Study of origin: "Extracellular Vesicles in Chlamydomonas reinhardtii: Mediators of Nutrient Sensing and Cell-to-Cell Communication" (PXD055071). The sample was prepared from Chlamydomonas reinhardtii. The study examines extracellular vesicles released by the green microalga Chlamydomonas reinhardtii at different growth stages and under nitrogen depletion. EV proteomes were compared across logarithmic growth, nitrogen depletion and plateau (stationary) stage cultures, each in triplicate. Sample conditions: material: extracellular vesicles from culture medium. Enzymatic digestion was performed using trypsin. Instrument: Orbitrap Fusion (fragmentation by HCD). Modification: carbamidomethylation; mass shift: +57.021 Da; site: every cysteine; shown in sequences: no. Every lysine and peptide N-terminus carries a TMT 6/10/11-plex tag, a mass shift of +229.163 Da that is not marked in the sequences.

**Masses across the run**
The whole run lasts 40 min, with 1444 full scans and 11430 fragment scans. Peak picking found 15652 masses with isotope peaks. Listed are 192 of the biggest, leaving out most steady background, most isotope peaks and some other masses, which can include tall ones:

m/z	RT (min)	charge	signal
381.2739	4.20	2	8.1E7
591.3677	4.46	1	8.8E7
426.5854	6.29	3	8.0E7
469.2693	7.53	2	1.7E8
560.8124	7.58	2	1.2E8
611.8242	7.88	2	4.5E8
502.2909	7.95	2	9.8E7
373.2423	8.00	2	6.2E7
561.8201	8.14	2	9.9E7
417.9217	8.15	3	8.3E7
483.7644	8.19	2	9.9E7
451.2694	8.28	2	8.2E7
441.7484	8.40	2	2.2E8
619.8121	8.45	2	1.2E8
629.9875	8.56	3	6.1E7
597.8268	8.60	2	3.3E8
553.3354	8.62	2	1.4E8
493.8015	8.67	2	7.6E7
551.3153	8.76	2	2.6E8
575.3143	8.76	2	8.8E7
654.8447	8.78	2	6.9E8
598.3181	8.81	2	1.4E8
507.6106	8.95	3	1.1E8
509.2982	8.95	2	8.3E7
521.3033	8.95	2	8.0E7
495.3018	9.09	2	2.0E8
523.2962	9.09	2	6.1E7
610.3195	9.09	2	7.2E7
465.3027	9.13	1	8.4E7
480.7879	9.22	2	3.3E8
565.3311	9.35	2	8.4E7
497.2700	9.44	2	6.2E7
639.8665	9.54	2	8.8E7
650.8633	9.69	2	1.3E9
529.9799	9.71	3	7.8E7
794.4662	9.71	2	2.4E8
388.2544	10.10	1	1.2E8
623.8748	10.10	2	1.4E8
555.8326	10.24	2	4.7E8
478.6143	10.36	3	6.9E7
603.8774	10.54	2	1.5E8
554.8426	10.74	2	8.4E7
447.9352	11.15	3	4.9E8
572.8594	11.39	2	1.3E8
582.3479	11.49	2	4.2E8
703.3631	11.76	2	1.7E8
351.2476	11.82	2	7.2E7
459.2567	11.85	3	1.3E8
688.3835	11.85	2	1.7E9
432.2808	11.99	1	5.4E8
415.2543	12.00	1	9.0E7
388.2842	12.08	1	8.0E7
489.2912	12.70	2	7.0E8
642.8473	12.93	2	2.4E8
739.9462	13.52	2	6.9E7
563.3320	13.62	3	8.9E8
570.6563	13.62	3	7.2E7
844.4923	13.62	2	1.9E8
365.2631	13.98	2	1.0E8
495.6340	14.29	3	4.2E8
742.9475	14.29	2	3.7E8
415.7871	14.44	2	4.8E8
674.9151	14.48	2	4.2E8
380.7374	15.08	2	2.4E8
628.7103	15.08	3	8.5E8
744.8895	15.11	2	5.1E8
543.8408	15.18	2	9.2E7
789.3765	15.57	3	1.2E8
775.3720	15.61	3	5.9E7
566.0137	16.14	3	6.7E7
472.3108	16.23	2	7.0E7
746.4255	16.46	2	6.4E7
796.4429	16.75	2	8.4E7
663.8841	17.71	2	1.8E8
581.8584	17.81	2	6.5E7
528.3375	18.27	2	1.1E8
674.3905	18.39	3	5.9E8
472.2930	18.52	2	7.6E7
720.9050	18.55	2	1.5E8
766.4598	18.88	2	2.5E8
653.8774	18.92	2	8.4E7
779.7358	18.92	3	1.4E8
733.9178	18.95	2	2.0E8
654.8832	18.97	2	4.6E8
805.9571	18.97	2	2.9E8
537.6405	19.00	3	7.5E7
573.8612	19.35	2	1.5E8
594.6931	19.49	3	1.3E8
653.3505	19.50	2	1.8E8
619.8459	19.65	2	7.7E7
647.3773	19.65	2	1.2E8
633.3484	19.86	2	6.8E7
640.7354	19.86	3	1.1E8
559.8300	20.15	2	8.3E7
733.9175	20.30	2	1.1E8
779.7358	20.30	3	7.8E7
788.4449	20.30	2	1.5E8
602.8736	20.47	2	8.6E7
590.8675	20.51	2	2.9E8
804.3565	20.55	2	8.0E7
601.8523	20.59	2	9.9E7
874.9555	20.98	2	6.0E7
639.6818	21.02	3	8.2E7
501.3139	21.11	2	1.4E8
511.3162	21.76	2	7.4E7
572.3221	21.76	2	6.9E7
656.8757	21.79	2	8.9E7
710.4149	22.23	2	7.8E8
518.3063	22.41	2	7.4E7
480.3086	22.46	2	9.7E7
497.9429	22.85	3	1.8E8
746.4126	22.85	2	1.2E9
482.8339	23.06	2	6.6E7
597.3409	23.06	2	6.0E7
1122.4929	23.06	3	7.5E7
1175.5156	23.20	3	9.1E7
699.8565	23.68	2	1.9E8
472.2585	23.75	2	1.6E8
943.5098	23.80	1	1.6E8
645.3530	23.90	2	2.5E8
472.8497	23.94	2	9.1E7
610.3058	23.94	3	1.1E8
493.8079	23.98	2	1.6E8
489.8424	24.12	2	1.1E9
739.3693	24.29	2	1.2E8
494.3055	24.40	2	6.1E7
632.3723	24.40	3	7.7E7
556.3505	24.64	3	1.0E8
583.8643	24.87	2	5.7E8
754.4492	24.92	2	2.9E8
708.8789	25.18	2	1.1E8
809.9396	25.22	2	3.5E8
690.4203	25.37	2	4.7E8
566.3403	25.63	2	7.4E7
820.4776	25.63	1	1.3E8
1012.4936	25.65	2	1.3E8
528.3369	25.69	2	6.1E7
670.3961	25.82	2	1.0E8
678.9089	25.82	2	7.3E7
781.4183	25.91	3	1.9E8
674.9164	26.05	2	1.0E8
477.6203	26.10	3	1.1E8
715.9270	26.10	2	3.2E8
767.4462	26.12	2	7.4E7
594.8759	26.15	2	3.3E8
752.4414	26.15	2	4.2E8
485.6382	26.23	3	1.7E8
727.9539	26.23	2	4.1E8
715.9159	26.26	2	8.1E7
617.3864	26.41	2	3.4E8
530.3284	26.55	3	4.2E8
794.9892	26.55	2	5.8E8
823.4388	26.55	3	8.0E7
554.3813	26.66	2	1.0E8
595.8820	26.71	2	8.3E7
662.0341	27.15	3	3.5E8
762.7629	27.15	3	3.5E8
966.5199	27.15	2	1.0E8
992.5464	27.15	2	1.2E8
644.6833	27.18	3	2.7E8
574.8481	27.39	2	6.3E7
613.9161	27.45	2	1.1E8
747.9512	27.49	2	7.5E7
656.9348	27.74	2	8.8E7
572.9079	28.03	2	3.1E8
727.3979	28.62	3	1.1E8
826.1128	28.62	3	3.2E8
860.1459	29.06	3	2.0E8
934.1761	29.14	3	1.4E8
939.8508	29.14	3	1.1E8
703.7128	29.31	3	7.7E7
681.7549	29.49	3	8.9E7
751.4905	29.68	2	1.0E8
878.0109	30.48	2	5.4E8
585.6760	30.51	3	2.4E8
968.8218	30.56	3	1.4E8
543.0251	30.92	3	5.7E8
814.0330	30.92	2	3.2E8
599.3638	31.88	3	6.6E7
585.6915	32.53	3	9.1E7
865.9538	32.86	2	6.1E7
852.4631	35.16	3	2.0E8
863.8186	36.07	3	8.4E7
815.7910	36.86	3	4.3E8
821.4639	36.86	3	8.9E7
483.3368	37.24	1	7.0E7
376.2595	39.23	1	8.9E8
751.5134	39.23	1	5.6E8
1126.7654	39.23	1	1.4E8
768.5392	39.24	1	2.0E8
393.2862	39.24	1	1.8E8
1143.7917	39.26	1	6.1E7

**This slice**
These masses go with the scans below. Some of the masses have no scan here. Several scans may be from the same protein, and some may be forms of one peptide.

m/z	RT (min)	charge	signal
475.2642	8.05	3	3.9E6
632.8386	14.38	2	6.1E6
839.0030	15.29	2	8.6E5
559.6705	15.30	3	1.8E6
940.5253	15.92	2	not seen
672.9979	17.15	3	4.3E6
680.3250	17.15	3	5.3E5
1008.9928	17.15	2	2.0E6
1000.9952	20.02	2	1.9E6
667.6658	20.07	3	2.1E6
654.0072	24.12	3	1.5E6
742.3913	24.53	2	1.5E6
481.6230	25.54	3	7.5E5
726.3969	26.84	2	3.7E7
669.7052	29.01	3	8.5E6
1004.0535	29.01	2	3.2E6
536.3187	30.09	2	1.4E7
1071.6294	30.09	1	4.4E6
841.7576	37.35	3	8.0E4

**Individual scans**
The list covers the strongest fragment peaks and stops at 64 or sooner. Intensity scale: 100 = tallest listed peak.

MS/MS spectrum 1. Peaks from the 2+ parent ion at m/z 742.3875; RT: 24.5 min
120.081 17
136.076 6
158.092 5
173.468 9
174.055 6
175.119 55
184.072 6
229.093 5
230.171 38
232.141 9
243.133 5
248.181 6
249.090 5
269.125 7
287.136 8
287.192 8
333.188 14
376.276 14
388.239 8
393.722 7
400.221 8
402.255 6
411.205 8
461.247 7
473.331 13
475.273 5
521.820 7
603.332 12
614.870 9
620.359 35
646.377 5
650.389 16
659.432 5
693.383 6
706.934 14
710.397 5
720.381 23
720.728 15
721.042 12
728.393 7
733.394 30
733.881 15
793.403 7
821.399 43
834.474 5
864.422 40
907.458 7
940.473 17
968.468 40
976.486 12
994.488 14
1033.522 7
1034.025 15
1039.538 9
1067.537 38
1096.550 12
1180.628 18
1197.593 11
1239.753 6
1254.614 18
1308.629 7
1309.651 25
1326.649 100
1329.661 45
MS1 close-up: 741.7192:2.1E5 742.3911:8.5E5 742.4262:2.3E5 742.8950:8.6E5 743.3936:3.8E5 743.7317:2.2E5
Labelled peaks:
175.119: y(1)
821.399: b(5)
864.422: y(6)-NH3
968.468: b(6)
1067.537: b(7)
230.171: tag ion
733.394: p-H2O^2
1180.628: b(8)
940.473: a(6)
120.081: F immonium
733.881: p-NH3^2
603.332: b(4)
1096.550: y(8)
1197.593: y(9)
1039.538: a(7)
388.239: b(2)
287.136: y(2)-NH3
287.192: b(1)
400.221: y(3)-NH3
793.403: a(5)
158.092: y(1)-NH3
243.133: int(LE)
475.273: b(3)
Best candidate: GTSQW[Dioxidation]FVLER
Assignment confidence: high, 90%

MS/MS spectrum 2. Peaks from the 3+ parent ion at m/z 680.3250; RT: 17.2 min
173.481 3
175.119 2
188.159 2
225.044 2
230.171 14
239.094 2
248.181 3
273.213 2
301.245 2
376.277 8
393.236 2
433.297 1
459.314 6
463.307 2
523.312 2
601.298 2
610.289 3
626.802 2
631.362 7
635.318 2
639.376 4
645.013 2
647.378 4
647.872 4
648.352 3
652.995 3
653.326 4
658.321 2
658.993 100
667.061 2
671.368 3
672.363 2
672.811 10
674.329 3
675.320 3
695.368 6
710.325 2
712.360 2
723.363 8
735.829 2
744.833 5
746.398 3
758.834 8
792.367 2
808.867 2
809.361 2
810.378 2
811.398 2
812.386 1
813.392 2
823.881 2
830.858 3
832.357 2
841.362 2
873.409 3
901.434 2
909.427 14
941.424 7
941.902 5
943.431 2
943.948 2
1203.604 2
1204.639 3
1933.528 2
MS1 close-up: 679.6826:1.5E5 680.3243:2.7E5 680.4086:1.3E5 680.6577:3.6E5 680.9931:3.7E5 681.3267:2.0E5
Labelled peaks:
658.993: p-CH4SO^3
230.171: tag ion
376.277: y(1)
723.363: b(4)
631.362: y(4)-CH4SO
695.368: y(4)
459.314: y(2)-CH4SO
674.329: p-H2O^3
610.289: b(3)
523.312: y(2)
393.236: b(1)
832.357: y(5)
823.881: y(13)^2
Best candidate: YCGIPSSNVDGDM[Oxidation]K + a sodium ion in place of a proton (+21.982 Da) (site open)
Assignment confidence: low, 40%
Other candidates: something unlisted (low, 60%)

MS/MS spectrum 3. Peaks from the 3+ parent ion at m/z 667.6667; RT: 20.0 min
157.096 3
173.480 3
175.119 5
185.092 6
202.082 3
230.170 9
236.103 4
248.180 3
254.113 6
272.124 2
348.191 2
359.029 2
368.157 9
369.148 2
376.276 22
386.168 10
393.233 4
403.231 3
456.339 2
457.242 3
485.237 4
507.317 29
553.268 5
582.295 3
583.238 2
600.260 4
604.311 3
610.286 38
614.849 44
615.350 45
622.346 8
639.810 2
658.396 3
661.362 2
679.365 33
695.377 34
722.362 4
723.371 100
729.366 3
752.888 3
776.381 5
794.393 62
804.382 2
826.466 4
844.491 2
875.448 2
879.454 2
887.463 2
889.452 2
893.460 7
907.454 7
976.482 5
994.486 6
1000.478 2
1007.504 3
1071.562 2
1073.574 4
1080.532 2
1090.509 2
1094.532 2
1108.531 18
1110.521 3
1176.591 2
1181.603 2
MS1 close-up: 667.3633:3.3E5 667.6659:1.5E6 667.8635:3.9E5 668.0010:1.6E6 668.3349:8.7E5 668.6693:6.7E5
Labelled peaks:
723.371: b(4)
794.393: y(5)
610.286: b(3)
695.377: a(4)
679.365: y(4)
507.317: y(2)
376.276: y(1)
1108.531: b(8)
386.168: int(PSSN)
230.170: tag ion
622.346: y(3)
907.454: b(6)
893.460: y(6)
994.486: b(7)
185.092: int(PS)
254.113: int(PSS-H2O)
776.381: y(5)-H2O
976.482: b(7)-H2O
553.268: b(2)
485.237: int(PSSNV)
393.233: b(1)
600.260: int(PSSNVD)
157.096: int(PS-CO)
1007.504: y(7)
202.082: int(SN)
582.295: a(3)
1080.532: a(8)
889.452: b(6)-H2O
875.448: y(6)-H2O
1094.532: y(8)
639.810: y(10)^2
272.124: int(PSS)
879.454: a(6)
Best candidate: YCGIPSSNVDGDMK
Assignment confidence: very high, 99%

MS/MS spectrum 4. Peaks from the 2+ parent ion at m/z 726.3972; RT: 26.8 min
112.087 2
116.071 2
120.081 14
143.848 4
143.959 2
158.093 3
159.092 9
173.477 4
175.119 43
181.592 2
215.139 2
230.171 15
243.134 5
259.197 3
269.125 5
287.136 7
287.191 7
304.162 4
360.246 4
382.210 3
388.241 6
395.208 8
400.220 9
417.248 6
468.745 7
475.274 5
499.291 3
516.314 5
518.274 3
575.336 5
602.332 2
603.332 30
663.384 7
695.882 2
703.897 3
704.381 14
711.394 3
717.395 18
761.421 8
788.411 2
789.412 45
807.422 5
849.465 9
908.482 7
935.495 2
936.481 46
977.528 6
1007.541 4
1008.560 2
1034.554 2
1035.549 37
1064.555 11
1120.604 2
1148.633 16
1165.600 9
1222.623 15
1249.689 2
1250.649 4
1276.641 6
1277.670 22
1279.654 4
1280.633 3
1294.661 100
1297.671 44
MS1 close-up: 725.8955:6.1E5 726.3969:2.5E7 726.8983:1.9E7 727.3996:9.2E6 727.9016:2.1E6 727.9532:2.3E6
Compared with scan 1, this peptide measures about 31.98 Da lighter. The peaks in common include scan 1's b(1), b(2), b(3), b(4) and y(1). Moved by the same mass: scan 1's b(5) to 789.412, b(6) to 936.481, b(7) to 1035.549, b(8) to 1148.633, y(8) to 1064.555.
Labelled peaks:
936.481: b(6)
789.412: b(5)
175.119: y(1)
1035.549: b(7)
603.332: b(4)
1277.670: b(9)
717.395: p-H2O^2
1148.633: b(8)
230.171: tag ion
120.081: F immonium
1064.555: y(8)
400.220: y(3)-NH3
159.092: W immonium
1165.600: y(9)
849.465: y(6)
761.421: a(5)
287.136: y(2)-NH3
287.191: b(1)
663.384: y(5)
908.482: a(6)
388.241: b(2)
977.528: y(7)
417.248: y(3)
475.274: b(3)
575.336: a(4)
243.134: int(LE)
516.314: y(4)
304.162: y(2)
360.246: a(2)
158.093: y(1)-NH3
499.291: y(4)-NH3
259.197: a(1)
215.139: int(LE-CO)
112.087: R-NH3 immonium
1249.689: a(9)
Best candidate: GTSQWFVLER
Assignment confidence: very high, 99%

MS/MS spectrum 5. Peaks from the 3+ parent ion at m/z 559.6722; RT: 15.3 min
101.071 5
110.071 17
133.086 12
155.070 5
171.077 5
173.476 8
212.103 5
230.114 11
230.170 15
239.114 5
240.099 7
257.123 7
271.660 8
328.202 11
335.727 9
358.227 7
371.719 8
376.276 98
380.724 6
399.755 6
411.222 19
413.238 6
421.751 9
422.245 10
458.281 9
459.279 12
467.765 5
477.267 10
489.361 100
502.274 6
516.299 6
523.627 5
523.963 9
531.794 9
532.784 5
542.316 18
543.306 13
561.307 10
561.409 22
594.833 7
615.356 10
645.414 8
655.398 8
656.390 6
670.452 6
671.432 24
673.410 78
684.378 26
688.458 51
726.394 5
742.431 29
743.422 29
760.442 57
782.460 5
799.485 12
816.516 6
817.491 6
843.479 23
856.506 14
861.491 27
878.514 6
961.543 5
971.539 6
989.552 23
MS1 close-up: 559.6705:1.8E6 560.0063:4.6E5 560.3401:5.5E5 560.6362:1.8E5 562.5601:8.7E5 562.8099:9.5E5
Labelled peaks:
489.361: y(2)
376.276: y(1)
673.410: b(4)
760.442: b(5)
688.458: y(4)
742.431: b(5)-H2O
743.422: b(5)-NH3
861.491: b(6)
671.432: y(4)-NH3
989.552: b(7)
843.479: b(6)-H2O
542.316: b(3)-H2O
230.170: tag ion
459.279: b(2)
799.485: y(5)-NH3
230.114: int(TQ)
645.414: a(4)
655.398: b(4)-H2O
358.227: b(1)
257.123: int(QQ)
816.516: y(5)
656.390: b(4)-NH3
971.539: b(7)-H2O
212.103: int(TQ-H2O)
101.071: Q immonium
Best candidate: QTTLSTQQAIK
Assignment confidence: very high, 99%

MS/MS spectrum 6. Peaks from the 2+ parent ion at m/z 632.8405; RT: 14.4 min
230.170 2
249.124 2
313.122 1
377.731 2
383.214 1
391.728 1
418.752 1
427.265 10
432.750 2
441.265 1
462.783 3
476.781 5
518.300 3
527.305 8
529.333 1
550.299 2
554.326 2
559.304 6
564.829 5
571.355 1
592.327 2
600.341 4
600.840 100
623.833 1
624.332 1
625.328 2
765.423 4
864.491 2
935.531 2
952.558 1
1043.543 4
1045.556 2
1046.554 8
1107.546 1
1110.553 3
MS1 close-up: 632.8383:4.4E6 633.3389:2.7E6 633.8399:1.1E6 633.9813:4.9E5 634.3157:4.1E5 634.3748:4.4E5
Labelled peaks:
600.840: p-CH4SO^2
476.781: b(7)^2
765.423: b(5)-NH3
554.326: b(3)-NH3
230.170: tag ion
864.491: b(6)-NH3
249.124: y(2)-CH4SO
935.531: b(7)-NH3
550.299: b(8)^2
432.750: b(6)-NH3^2
952.558: b(7)
383.214: b(5)-NH3^2
624.332: p-NH3^2
441.265: b(6)^2
623.833: p-H2O^2
313.122: y(2)
571.355: b(3)
391.728: b(5)^2
Best candidate: ANRPNVAM[Oxidation]F
Assignment confidence: high, 90%

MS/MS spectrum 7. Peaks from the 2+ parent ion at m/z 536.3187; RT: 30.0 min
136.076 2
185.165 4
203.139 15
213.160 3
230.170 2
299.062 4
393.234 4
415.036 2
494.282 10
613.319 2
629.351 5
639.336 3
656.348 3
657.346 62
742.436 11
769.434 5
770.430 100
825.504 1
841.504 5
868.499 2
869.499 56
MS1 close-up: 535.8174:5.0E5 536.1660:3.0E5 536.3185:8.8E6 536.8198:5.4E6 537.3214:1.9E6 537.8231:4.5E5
Labelled peaks:
770.430: b(4)
657.346: b(3)
869.499: b(5)
203.139: y(2)
742.436: a(4)
494.282: b(2)
629.351: a(3)
841.504: a(5)
185.165: int(IV-CO)
393.234: b(1)
639.336: b(3)-H2O
213.160: int(IV)
136.076: Y immonium
230.170: tag ion
Best candidate: YTYIVIA
Assignment confidence: very high, 98%

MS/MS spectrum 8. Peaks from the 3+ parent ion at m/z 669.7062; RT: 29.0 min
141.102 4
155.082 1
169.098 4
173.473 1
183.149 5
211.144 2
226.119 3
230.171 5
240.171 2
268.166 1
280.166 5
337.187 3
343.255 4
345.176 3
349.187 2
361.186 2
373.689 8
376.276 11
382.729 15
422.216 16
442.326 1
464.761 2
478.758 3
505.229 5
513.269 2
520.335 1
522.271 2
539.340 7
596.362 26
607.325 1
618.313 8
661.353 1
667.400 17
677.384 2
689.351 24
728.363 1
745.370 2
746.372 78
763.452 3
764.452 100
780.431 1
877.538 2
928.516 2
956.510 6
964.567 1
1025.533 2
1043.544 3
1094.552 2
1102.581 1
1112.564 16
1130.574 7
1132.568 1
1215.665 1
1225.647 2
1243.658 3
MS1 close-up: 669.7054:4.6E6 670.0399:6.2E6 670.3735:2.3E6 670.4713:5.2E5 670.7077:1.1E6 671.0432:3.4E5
Labelled peaks:
764.452: y(5)
746.372: b(5)
596.362: y(3)
689.351: b(4)
667.400: y(4)
1112.564: b(9)-H2O
382.729: y(5)^2
376.276: y(1)
618.313: b(3)
539.340: y(2)
1130.574: b(9)
956.510: b(7)
505.229: b(2)
183.149: int(PL-CO)
230.171: tag ion
141.102: int(PA-CO)
169.098: int(PA)
1243.658: b(10)
1043.544: b(8)
226.119: int(AGP)
1025.533: b(8)-H2O
928.516: a(7)
877.538: y(6)
1225.647: b(10)-H2O
211.144: int(PL)
1215.665: a(10)
964.567: y(7)
1102.581: a(9)
661.353: a(4)
728.363: b(5)-H2O
268.166: int(GPL)
155.082: int(GP)
Best candidate: CDLAGPLSSLPAGYK
Assignment confidence: very high, 99%

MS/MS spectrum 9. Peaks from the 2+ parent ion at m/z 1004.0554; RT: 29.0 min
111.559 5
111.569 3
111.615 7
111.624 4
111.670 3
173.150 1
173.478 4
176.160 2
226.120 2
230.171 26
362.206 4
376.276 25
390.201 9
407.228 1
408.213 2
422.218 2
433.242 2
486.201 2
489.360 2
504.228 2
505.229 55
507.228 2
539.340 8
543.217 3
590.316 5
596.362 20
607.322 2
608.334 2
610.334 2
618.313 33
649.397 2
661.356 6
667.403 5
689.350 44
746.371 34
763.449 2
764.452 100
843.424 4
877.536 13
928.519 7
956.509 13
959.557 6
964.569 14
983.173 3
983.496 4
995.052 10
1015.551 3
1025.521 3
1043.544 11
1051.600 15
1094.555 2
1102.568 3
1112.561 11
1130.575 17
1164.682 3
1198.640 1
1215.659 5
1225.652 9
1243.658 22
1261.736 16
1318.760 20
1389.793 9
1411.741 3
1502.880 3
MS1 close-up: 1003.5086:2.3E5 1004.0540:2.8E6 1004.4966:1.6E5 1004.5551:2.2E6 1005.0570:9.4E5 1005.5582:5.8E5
Same neutral mass as scan 8, in a different charge state and at about the same time. Recurring here: scan 8's b(10), y(1), y(2), y(3), y(4), y(5), y(6) and y(7).
Labelled peaks:
764.452: y(5)
505.229: b(2)
689.350: b(4)
746.371: b(5)
618.313: b(3)
230.171: tag ion
376.276: y(1)
1243.658: b(10)
596.362: y(3)
1318.760: y(11)
1130.575: b(9)
1261.736: y(10)
1051.600: y(8)
964.569: y(7)
877.536: y(6)
956.509: b(7)
1043.544: b(8)
1112.561: b(9)-H2O
995.052: p-H2O^2
390.201: b(1)
1225.652: b(10)-H2O
1389.793: y(12)
539.340: y(2)
928.519: a(7)
661.356: a(4)
590.316: a(3)
1215.659: a(10)
667.403: y(4)
362.206: a(1)
843.424: b(6)
1025.521: b(8)-H2O
1015.551: a(8)
1502.880: y(13)
1164.682: y(9)
1411.741: b(12)
226.120: int(AGP)
Best candidate: CDLAGPLSSLPAGYK
Assignment confidence: very high, 99%

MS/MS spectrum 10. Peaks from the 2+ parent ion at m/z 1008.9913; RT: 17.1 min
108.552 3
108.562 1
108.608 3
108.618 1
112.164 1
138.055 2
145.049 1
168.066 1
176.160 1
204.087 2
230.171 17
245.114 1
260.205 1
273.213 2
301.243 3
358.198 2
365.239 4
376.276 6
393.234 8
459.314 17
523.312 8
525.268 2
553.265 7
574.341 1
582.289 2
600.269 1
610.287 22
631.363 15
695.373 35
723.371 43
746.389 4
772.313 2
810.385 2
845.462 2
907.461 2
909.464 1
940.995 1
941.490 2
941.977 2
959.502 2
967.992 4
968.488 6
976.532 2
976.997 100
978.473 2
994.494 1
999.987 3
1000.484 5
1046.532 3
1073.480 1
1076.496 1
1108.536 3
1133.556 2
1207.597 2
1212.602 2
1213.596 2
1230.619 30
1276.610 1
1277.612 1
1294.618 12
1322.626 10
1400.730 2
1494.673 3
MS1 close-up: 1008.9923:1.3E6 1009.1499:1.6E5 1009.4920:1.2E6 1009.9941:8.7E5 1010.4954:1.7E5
Compared with scan 3, this peptide measures about 15.99 Da heavier. Shared peaks include scan 3's b(1), b(2), b(3), b(4), b(6), b(7), b(8) and y(1). Moved by the same mass: scan 3's y(2) to 523.312, y(5) to 810.385, y(6) to 909.464.
Labelled peaks:
976.997: p-CH4SO^2
723.371: b(4)
695.373: a(4)
1230.619: y(10)-CH4SO
610.287: b(3)
230.171: tag ion
459.314: y(2)-CH4SO
631.363: y(4)-CH4SO
1294.618: y(10)
1322.626: b(10)
393.234: b(1)
523.312: y(2)
553.265: b(2)
376.276: y(1)
1000.484: p-NH3^2
746.389: y(5)-CH4SO
365.239: a(1)
1494.673: b(12)
1046.532: y(8)-CH4SO
999.987: p-H2O^2
1108.536: b(8)
810.385: y(5)
907.461: b(6)
525.268: a(2)
959.502: y(7)-CH4SO
1207.597: b(9)
582.289: a(3)
845.462: y(6)-CH4SO
1400.730: y(12)-CH4SO
994.494: b(7)
1277.612: y(10)-H2O iso1
1276.610: y(10)-H2O
909.464: y(6)
574.341: y(3)-CH4SO
Best candidate: YCGIPSSNVDGDM[Oxidation]K
Assignment confidence: very high, 99%

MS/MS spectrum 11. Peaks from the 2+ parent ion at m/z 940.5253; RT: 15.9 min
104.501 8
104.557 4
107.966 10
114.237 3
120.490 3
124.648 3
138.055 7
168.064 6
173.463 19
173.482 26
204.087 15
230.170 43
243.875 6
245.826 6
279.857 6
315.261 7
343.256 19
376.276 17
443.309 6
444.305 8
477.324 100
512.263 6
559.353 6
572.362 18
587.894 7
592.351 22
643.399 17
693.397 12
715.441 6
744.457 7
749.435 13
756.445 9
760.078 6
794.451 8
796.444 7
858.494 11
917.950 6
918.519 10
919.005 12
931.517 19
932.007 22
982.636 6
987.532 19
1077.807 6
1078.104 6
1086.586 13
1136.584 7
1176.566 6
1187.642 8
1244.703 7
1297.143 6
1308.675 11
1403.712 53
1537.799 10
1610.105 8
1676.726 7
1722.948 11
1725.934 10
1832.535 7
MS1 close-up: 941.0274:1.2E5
Labelled peaks:
477.324: y(2)
1403.712: b(13)
230.170: tag ion
932.007: p-NH3^2
592.351: y(3)
343.256: b(1)
987.532: b(9)
931.517: p-H2O^2
572.362: b(4)
376.276: y(1)
643.399: b(5)
1086.586: b(10)
693.397: y(4)
858.494: b(8)
1308.675: y(11)
1537.799: y(14)
444.305: b(2)
794.451: y(5)
1187.642: b(11)
315.261: a(1)
744.457: b(6)
1136.584: y(9)
Best candidate: LTGAATGGEVTTN[Deamidated]TK
Assignment confidence: very high, 99%

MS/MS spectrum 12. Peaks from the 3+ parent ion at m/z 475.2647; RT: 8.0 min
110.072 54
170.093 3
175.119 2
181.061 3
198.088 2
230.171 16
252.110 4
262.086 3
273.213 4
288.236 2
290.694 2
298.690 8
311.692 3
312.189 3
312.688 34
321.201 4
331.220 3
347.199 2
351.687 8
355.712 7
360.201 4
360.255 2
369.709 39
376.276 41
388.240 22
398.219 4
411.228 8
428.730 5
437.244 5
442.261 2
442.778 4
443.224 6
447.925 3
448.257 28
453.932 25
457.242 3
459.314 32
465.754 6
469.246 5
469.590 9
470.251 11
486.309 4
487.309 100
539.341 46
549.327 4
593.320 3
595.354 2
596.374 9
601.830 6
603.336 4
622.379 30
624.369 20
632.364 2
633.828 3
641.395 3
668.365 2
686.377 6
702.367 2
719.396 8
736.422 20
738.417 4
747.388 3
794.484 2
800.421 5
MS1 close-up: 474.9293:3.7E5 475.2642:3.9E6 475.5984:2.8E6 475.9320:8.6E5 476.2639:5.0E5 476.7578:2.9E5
Labelled peaks:
487.309: b(3)
110.072: H immonium
539.341: y(2)
376.276: y(1)
369.709: b(5)^2
312.688: b(4)^2
459.314: a(3)
622.379: y(3)-CH4SO
453.932: p-CH4SO^3
388.240: b(2)
624.369: b(4)
736.422: y(4)-CH4SO
230.171: tag ion
596.374: a(4)
469.590: p-NH3^3
686.377: y(3)
443.224: b(6)^2
437.244: y(5)-CH4SO^2
469.246: y(5)^2
800.421: y(4)
738.417: b(5)
252.110: int(HN)
262.086: int(NM[Oxidation])
331.220: b(1)
668.365: y(3)-H2O
Best candidate: TGVHNM[Oxidation]YK
Assignment confidence: very high, 99%

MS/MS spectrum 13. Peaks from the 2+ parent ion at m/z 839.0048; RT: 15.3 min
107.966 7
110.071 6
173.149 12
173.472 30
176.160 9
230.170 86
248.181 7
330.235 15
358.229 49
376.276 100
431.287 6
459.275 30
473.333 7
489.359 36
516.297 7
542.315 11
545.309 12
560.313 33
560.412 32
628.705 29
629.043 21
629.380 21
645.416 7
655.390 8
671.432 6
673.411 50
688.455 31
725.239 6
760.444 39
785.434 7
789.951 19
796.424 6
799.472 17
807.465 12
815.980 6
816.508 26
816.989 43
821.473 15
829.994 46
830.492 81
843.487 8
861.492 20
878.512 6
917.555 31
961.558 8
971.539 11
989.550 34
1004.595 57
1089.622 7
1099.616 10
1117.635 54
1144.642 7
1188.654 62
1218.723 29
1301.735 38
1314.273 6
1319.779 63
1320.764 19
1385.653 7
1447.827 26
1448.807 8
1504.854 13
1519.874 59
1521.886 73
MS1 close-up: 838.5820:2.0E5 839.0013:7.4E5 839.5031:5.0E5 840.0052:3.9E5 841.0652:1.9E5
Same neutral mass as scan 5, in a different charge state and at about the same time. The peaks in common include that scan's b(4), b(5), b(6), b(7), y(1), y(2), y(4) and y(5).
Labelled peaks:
376.276: y(1)
230.170: tag ion
830.492: p-NH3^2
1319.779: y(10)
1188.654: b(9)
1004.595: y(7)
673.411: b(4)
358.229: b(1)
829.994: p-H2O^2
760.444: b(5)
1301.735: b(10)
489.359: y(2)
989.550: b(7)
688.455: y(4)
917.555: y(6)
459.275: b(2)
1218.723: y(9)
816.508: y(5)
861.492: b(6)
799.472: y(5)-NH3
330.235: a(1)
542.315: b(3)-H2O
971.539: b(7)-H2O
1099.616: b(8)-H2O
843.487: b(6)-H2O
961.558: a(7)
655.390: b(4)-H2O
645.416: a(4)
431.287: a(2)
671.432: y(4)-NH3
Best candidate: QTTLSTQQAIK
Assignment confidence: very high, 99%

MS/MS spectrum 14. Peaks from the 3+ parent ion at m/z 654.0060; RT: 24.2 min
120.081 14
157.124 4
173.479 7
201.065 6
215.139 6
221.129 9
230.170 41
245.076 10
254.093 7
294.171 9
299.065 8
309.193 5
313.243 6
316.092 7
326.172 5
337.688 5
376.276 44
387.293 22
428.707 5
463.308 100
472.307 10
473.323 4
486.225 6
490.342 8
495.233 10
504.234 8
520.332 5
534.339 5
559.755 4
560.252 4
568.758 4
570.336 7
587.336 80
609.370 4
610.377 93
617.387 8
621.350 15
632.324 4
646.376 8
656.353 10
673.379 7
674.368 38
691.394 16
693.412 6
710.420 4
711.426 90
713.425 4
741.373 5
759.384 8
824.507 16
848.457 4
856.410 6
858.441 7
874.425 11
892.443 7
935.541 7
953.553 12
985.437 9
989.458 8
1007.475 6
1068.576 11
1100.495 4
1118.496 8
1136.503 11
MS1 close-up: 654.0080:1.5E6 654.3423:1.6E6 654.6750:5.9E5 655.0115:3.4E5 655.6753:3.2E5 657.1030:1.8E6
Labelled peaks: nothing assigned
Best candidate: no confident match

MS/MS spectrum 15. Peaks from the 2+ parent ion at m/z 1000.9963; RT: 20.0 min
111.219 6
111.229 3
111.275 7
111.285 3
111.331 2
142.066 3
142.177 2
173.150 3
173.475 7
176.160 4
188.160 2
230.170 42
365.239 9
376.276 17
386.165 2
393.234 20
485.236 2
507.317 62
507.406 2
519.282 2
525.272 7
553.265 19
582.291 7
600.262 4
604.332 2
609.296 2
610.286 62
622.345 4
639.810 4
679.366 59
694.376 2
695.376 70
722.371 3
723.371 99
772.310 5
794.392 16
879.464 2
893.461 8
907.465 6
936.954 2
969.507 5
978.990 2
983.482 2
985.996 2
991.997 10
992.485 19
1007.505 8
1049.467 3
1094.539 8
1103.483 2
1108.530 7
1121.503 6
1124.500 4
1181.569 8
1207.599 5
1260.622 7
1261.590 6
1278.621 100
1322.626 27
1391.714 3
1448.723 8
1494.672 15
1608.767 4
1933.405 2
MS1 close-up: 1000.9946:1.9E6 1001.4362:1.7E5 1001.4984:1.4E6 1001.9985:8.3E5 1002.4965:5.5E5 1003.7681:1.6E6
Same neutral mass as scan 3, in a different charge state and at about the same time. Recurring here: scan 3's y(2), y(3), y(4), y(5), y(6), y(7), y(8) and y(10)^2.
Labelled peaks:
1278.621: y(10)
723.371: b(4)
695.376: a(4)
507.317: y(2)
610.286: b(3)
679.366: y(4)
230.170: tag ion
1322.626: b(10)
393.234: b(1)
553.265: b(2)
992.485: p-NH3^2
376.276: y(1)
794.392: y(5)
1494.672: b(12)
991.997: p-H2O^2
365.239: a(1)
1094.539: y(8)
1448.723: y(12)
1007.505: y(7)
893.461: y(6)
1181.569: y(9)
525.272: a(2)
1260.622: y(10)-H2O
582.291: a(3)
1108.530: b(8)
1261.590: y(10)-NH3
1207.599: b(9)
639.810: y(10)^2
622.345: y(3)
1608.767: y(13)
600.262: int(PSSNVD)
1391.714: y(11)
485.236: int(PSSNV)
386.165: int(PSSN)
604.332: y(3)-H2O
Best candidate: YCGIPSSNVDGDMK
Assignment confidence: very high, 99%

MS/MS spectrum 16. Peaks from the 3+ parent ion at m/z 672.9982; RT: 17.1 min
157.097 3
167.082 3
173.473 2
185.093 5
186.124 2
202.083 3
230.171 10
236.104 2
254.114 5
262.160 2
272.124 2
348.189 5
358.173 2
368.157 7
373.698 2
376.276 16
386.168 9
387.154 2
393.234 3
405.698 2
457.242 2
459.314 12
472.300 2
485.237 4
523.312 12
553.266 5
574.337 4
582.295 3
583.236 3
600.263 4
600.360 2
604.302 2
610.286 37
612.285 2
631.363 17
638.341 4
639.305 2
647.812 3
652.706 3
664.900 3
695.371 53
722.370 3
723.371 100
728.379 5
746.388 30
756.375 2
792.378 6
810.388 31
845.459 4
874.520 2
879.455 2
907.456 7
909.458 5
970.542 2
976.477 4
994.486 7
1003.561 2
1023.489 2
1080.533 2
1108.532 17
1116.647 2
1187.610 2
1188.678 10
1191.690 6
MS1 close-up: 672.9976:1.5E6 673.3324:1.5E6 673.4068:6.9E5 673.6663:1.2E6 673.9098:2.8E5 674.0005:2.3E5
Same neutral mass as scan 10, at another charge and at about the same time. Shared peaks include that scan's b(4), b(6), b(7), b(8), y(1), y(2), y(5) and y(6).
Labelled peaks:
723.371: b(4)
695.371: a(4)
610.286: b(3)
810.388: y(5)
746.388: y(5)-CH4SO
1108.532: b(8)
631.363: y(4)-CH4SO
376.276: y(1)
523.312: y(2)
459.314: y(2)-CH4SO
230.171: tag ion
386.168: int(PSSN)
907.456: b(6)
994.486: b(7)
792.378: y(5)-H2O
254.114: int(PSS-H2O)
185.093: int(PS)
553.266: b(2)
909.458: y(6)
976.477: b(7)-H2O
638.341: y(3)
845.459: y(6)-CH4SO
600.263: int(PSSNVD)
485.237: int(PSSNV)
574.337: y(3)-CH4SO
393.234: b(1)
157.097: int(PS-CO)
167.082: int(PS-H2O)
647.812: y(10)^2
202.083: int(SN)
582.295: a(3)
1080.533: a(8)
262.160: y(2)^2
405.698: y(5)^2
272.124: int(PSS)
639.305: y(10)-NH3^2
387.154: int(VDGD)
373.698: y(5)-CH4SO^2
879.455: a(6)
Best candidate: YCGIPSSNVDGDM[Oxidation]K
Assignment confidence: very high, 99%

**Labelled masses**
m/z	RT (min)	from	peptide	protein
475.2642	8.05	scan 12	TGVHNM[Oxidation]YK	60S ribosomal protein L18a (A8HN50)
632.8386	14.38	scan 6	ANRPNVAM[Oxidation]F	60S ribosomal protein L18a (A8HN50)
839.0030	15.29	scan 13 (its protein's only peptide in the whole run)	QTTLSTQQAIK	PGG domain-containing protein (A8IY23) (rests on one peptide)
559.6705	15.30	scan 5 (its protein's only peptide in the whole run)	QTTLSTQQAIK	PGG domain-containing protein (A8IY23) (rests on one peptide)
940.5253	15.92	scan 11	LTGAATGGEVTTN[Deamidated]TK	Uncharacterized protein (A8J7S1)
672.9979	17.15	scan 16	YCGIPSSNVDGDM[Oxidation]K	Uncharacterized protein (A8J7S1)
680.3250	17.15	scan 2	YCGIPSSNVDGDM[Oxidation]K + a sodium ion in place of a proton (+21.982 Da) (site open) (only a guess)	Uncharacterized protein (A8J7S1), if the peptide is right
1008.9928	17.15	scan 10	YCGIPSSNVDGDM[Oxidation]K	Uncharacterized protein (A8J7S1)
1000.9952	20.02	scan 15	YCGIPSSNVDGDMK	Uncharacterized protein (A8J7S1)
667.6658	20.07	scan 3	YCGIPSSNVDGDMK	Uncharacterized protein (A8J7S1)
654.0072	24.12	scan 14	unknown	-
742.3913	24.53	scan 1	GTSQW[Dioxidation]FVLER	Uncharacterized protein (A8J7S1)
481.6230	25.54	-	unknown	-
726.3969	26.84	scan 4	GTSQWFVLER	Uncharacterized protein (A8J7S1)
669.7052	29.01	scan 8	CDLAGPLSSLPAGYK	Uncharacterized protein (A8J7S1)
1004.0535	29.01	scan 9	CDLAGPLSSLPAGYK	Uncharacterized protein (A8J7S1)
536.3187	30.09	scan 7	YTYIVIA	Uncharacterized protein (A8J7S1)
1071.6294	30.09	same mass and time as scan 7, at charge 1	YTYIVIA	Uncharacterized protein (A8J7S1)
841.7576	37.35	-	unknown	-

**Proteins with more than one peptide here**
- Scans 1, 3, 4, 7, 8, 9, 10, 11, 15 and 16: 5 peptides of Uncharacterized protein (CHLRE_09g406600v5, A8J7S1). These scans cover residues 284-308 and 319-354 of its 354 residues. Scan 2 may belong here too.
- Scans 6 and 12: 2 peptides of 60S ribosomal protein L18a (CHLRE_01g047750v5, A8HN50). These scans cover residues 90-97 and 174-182 of its 182 residues.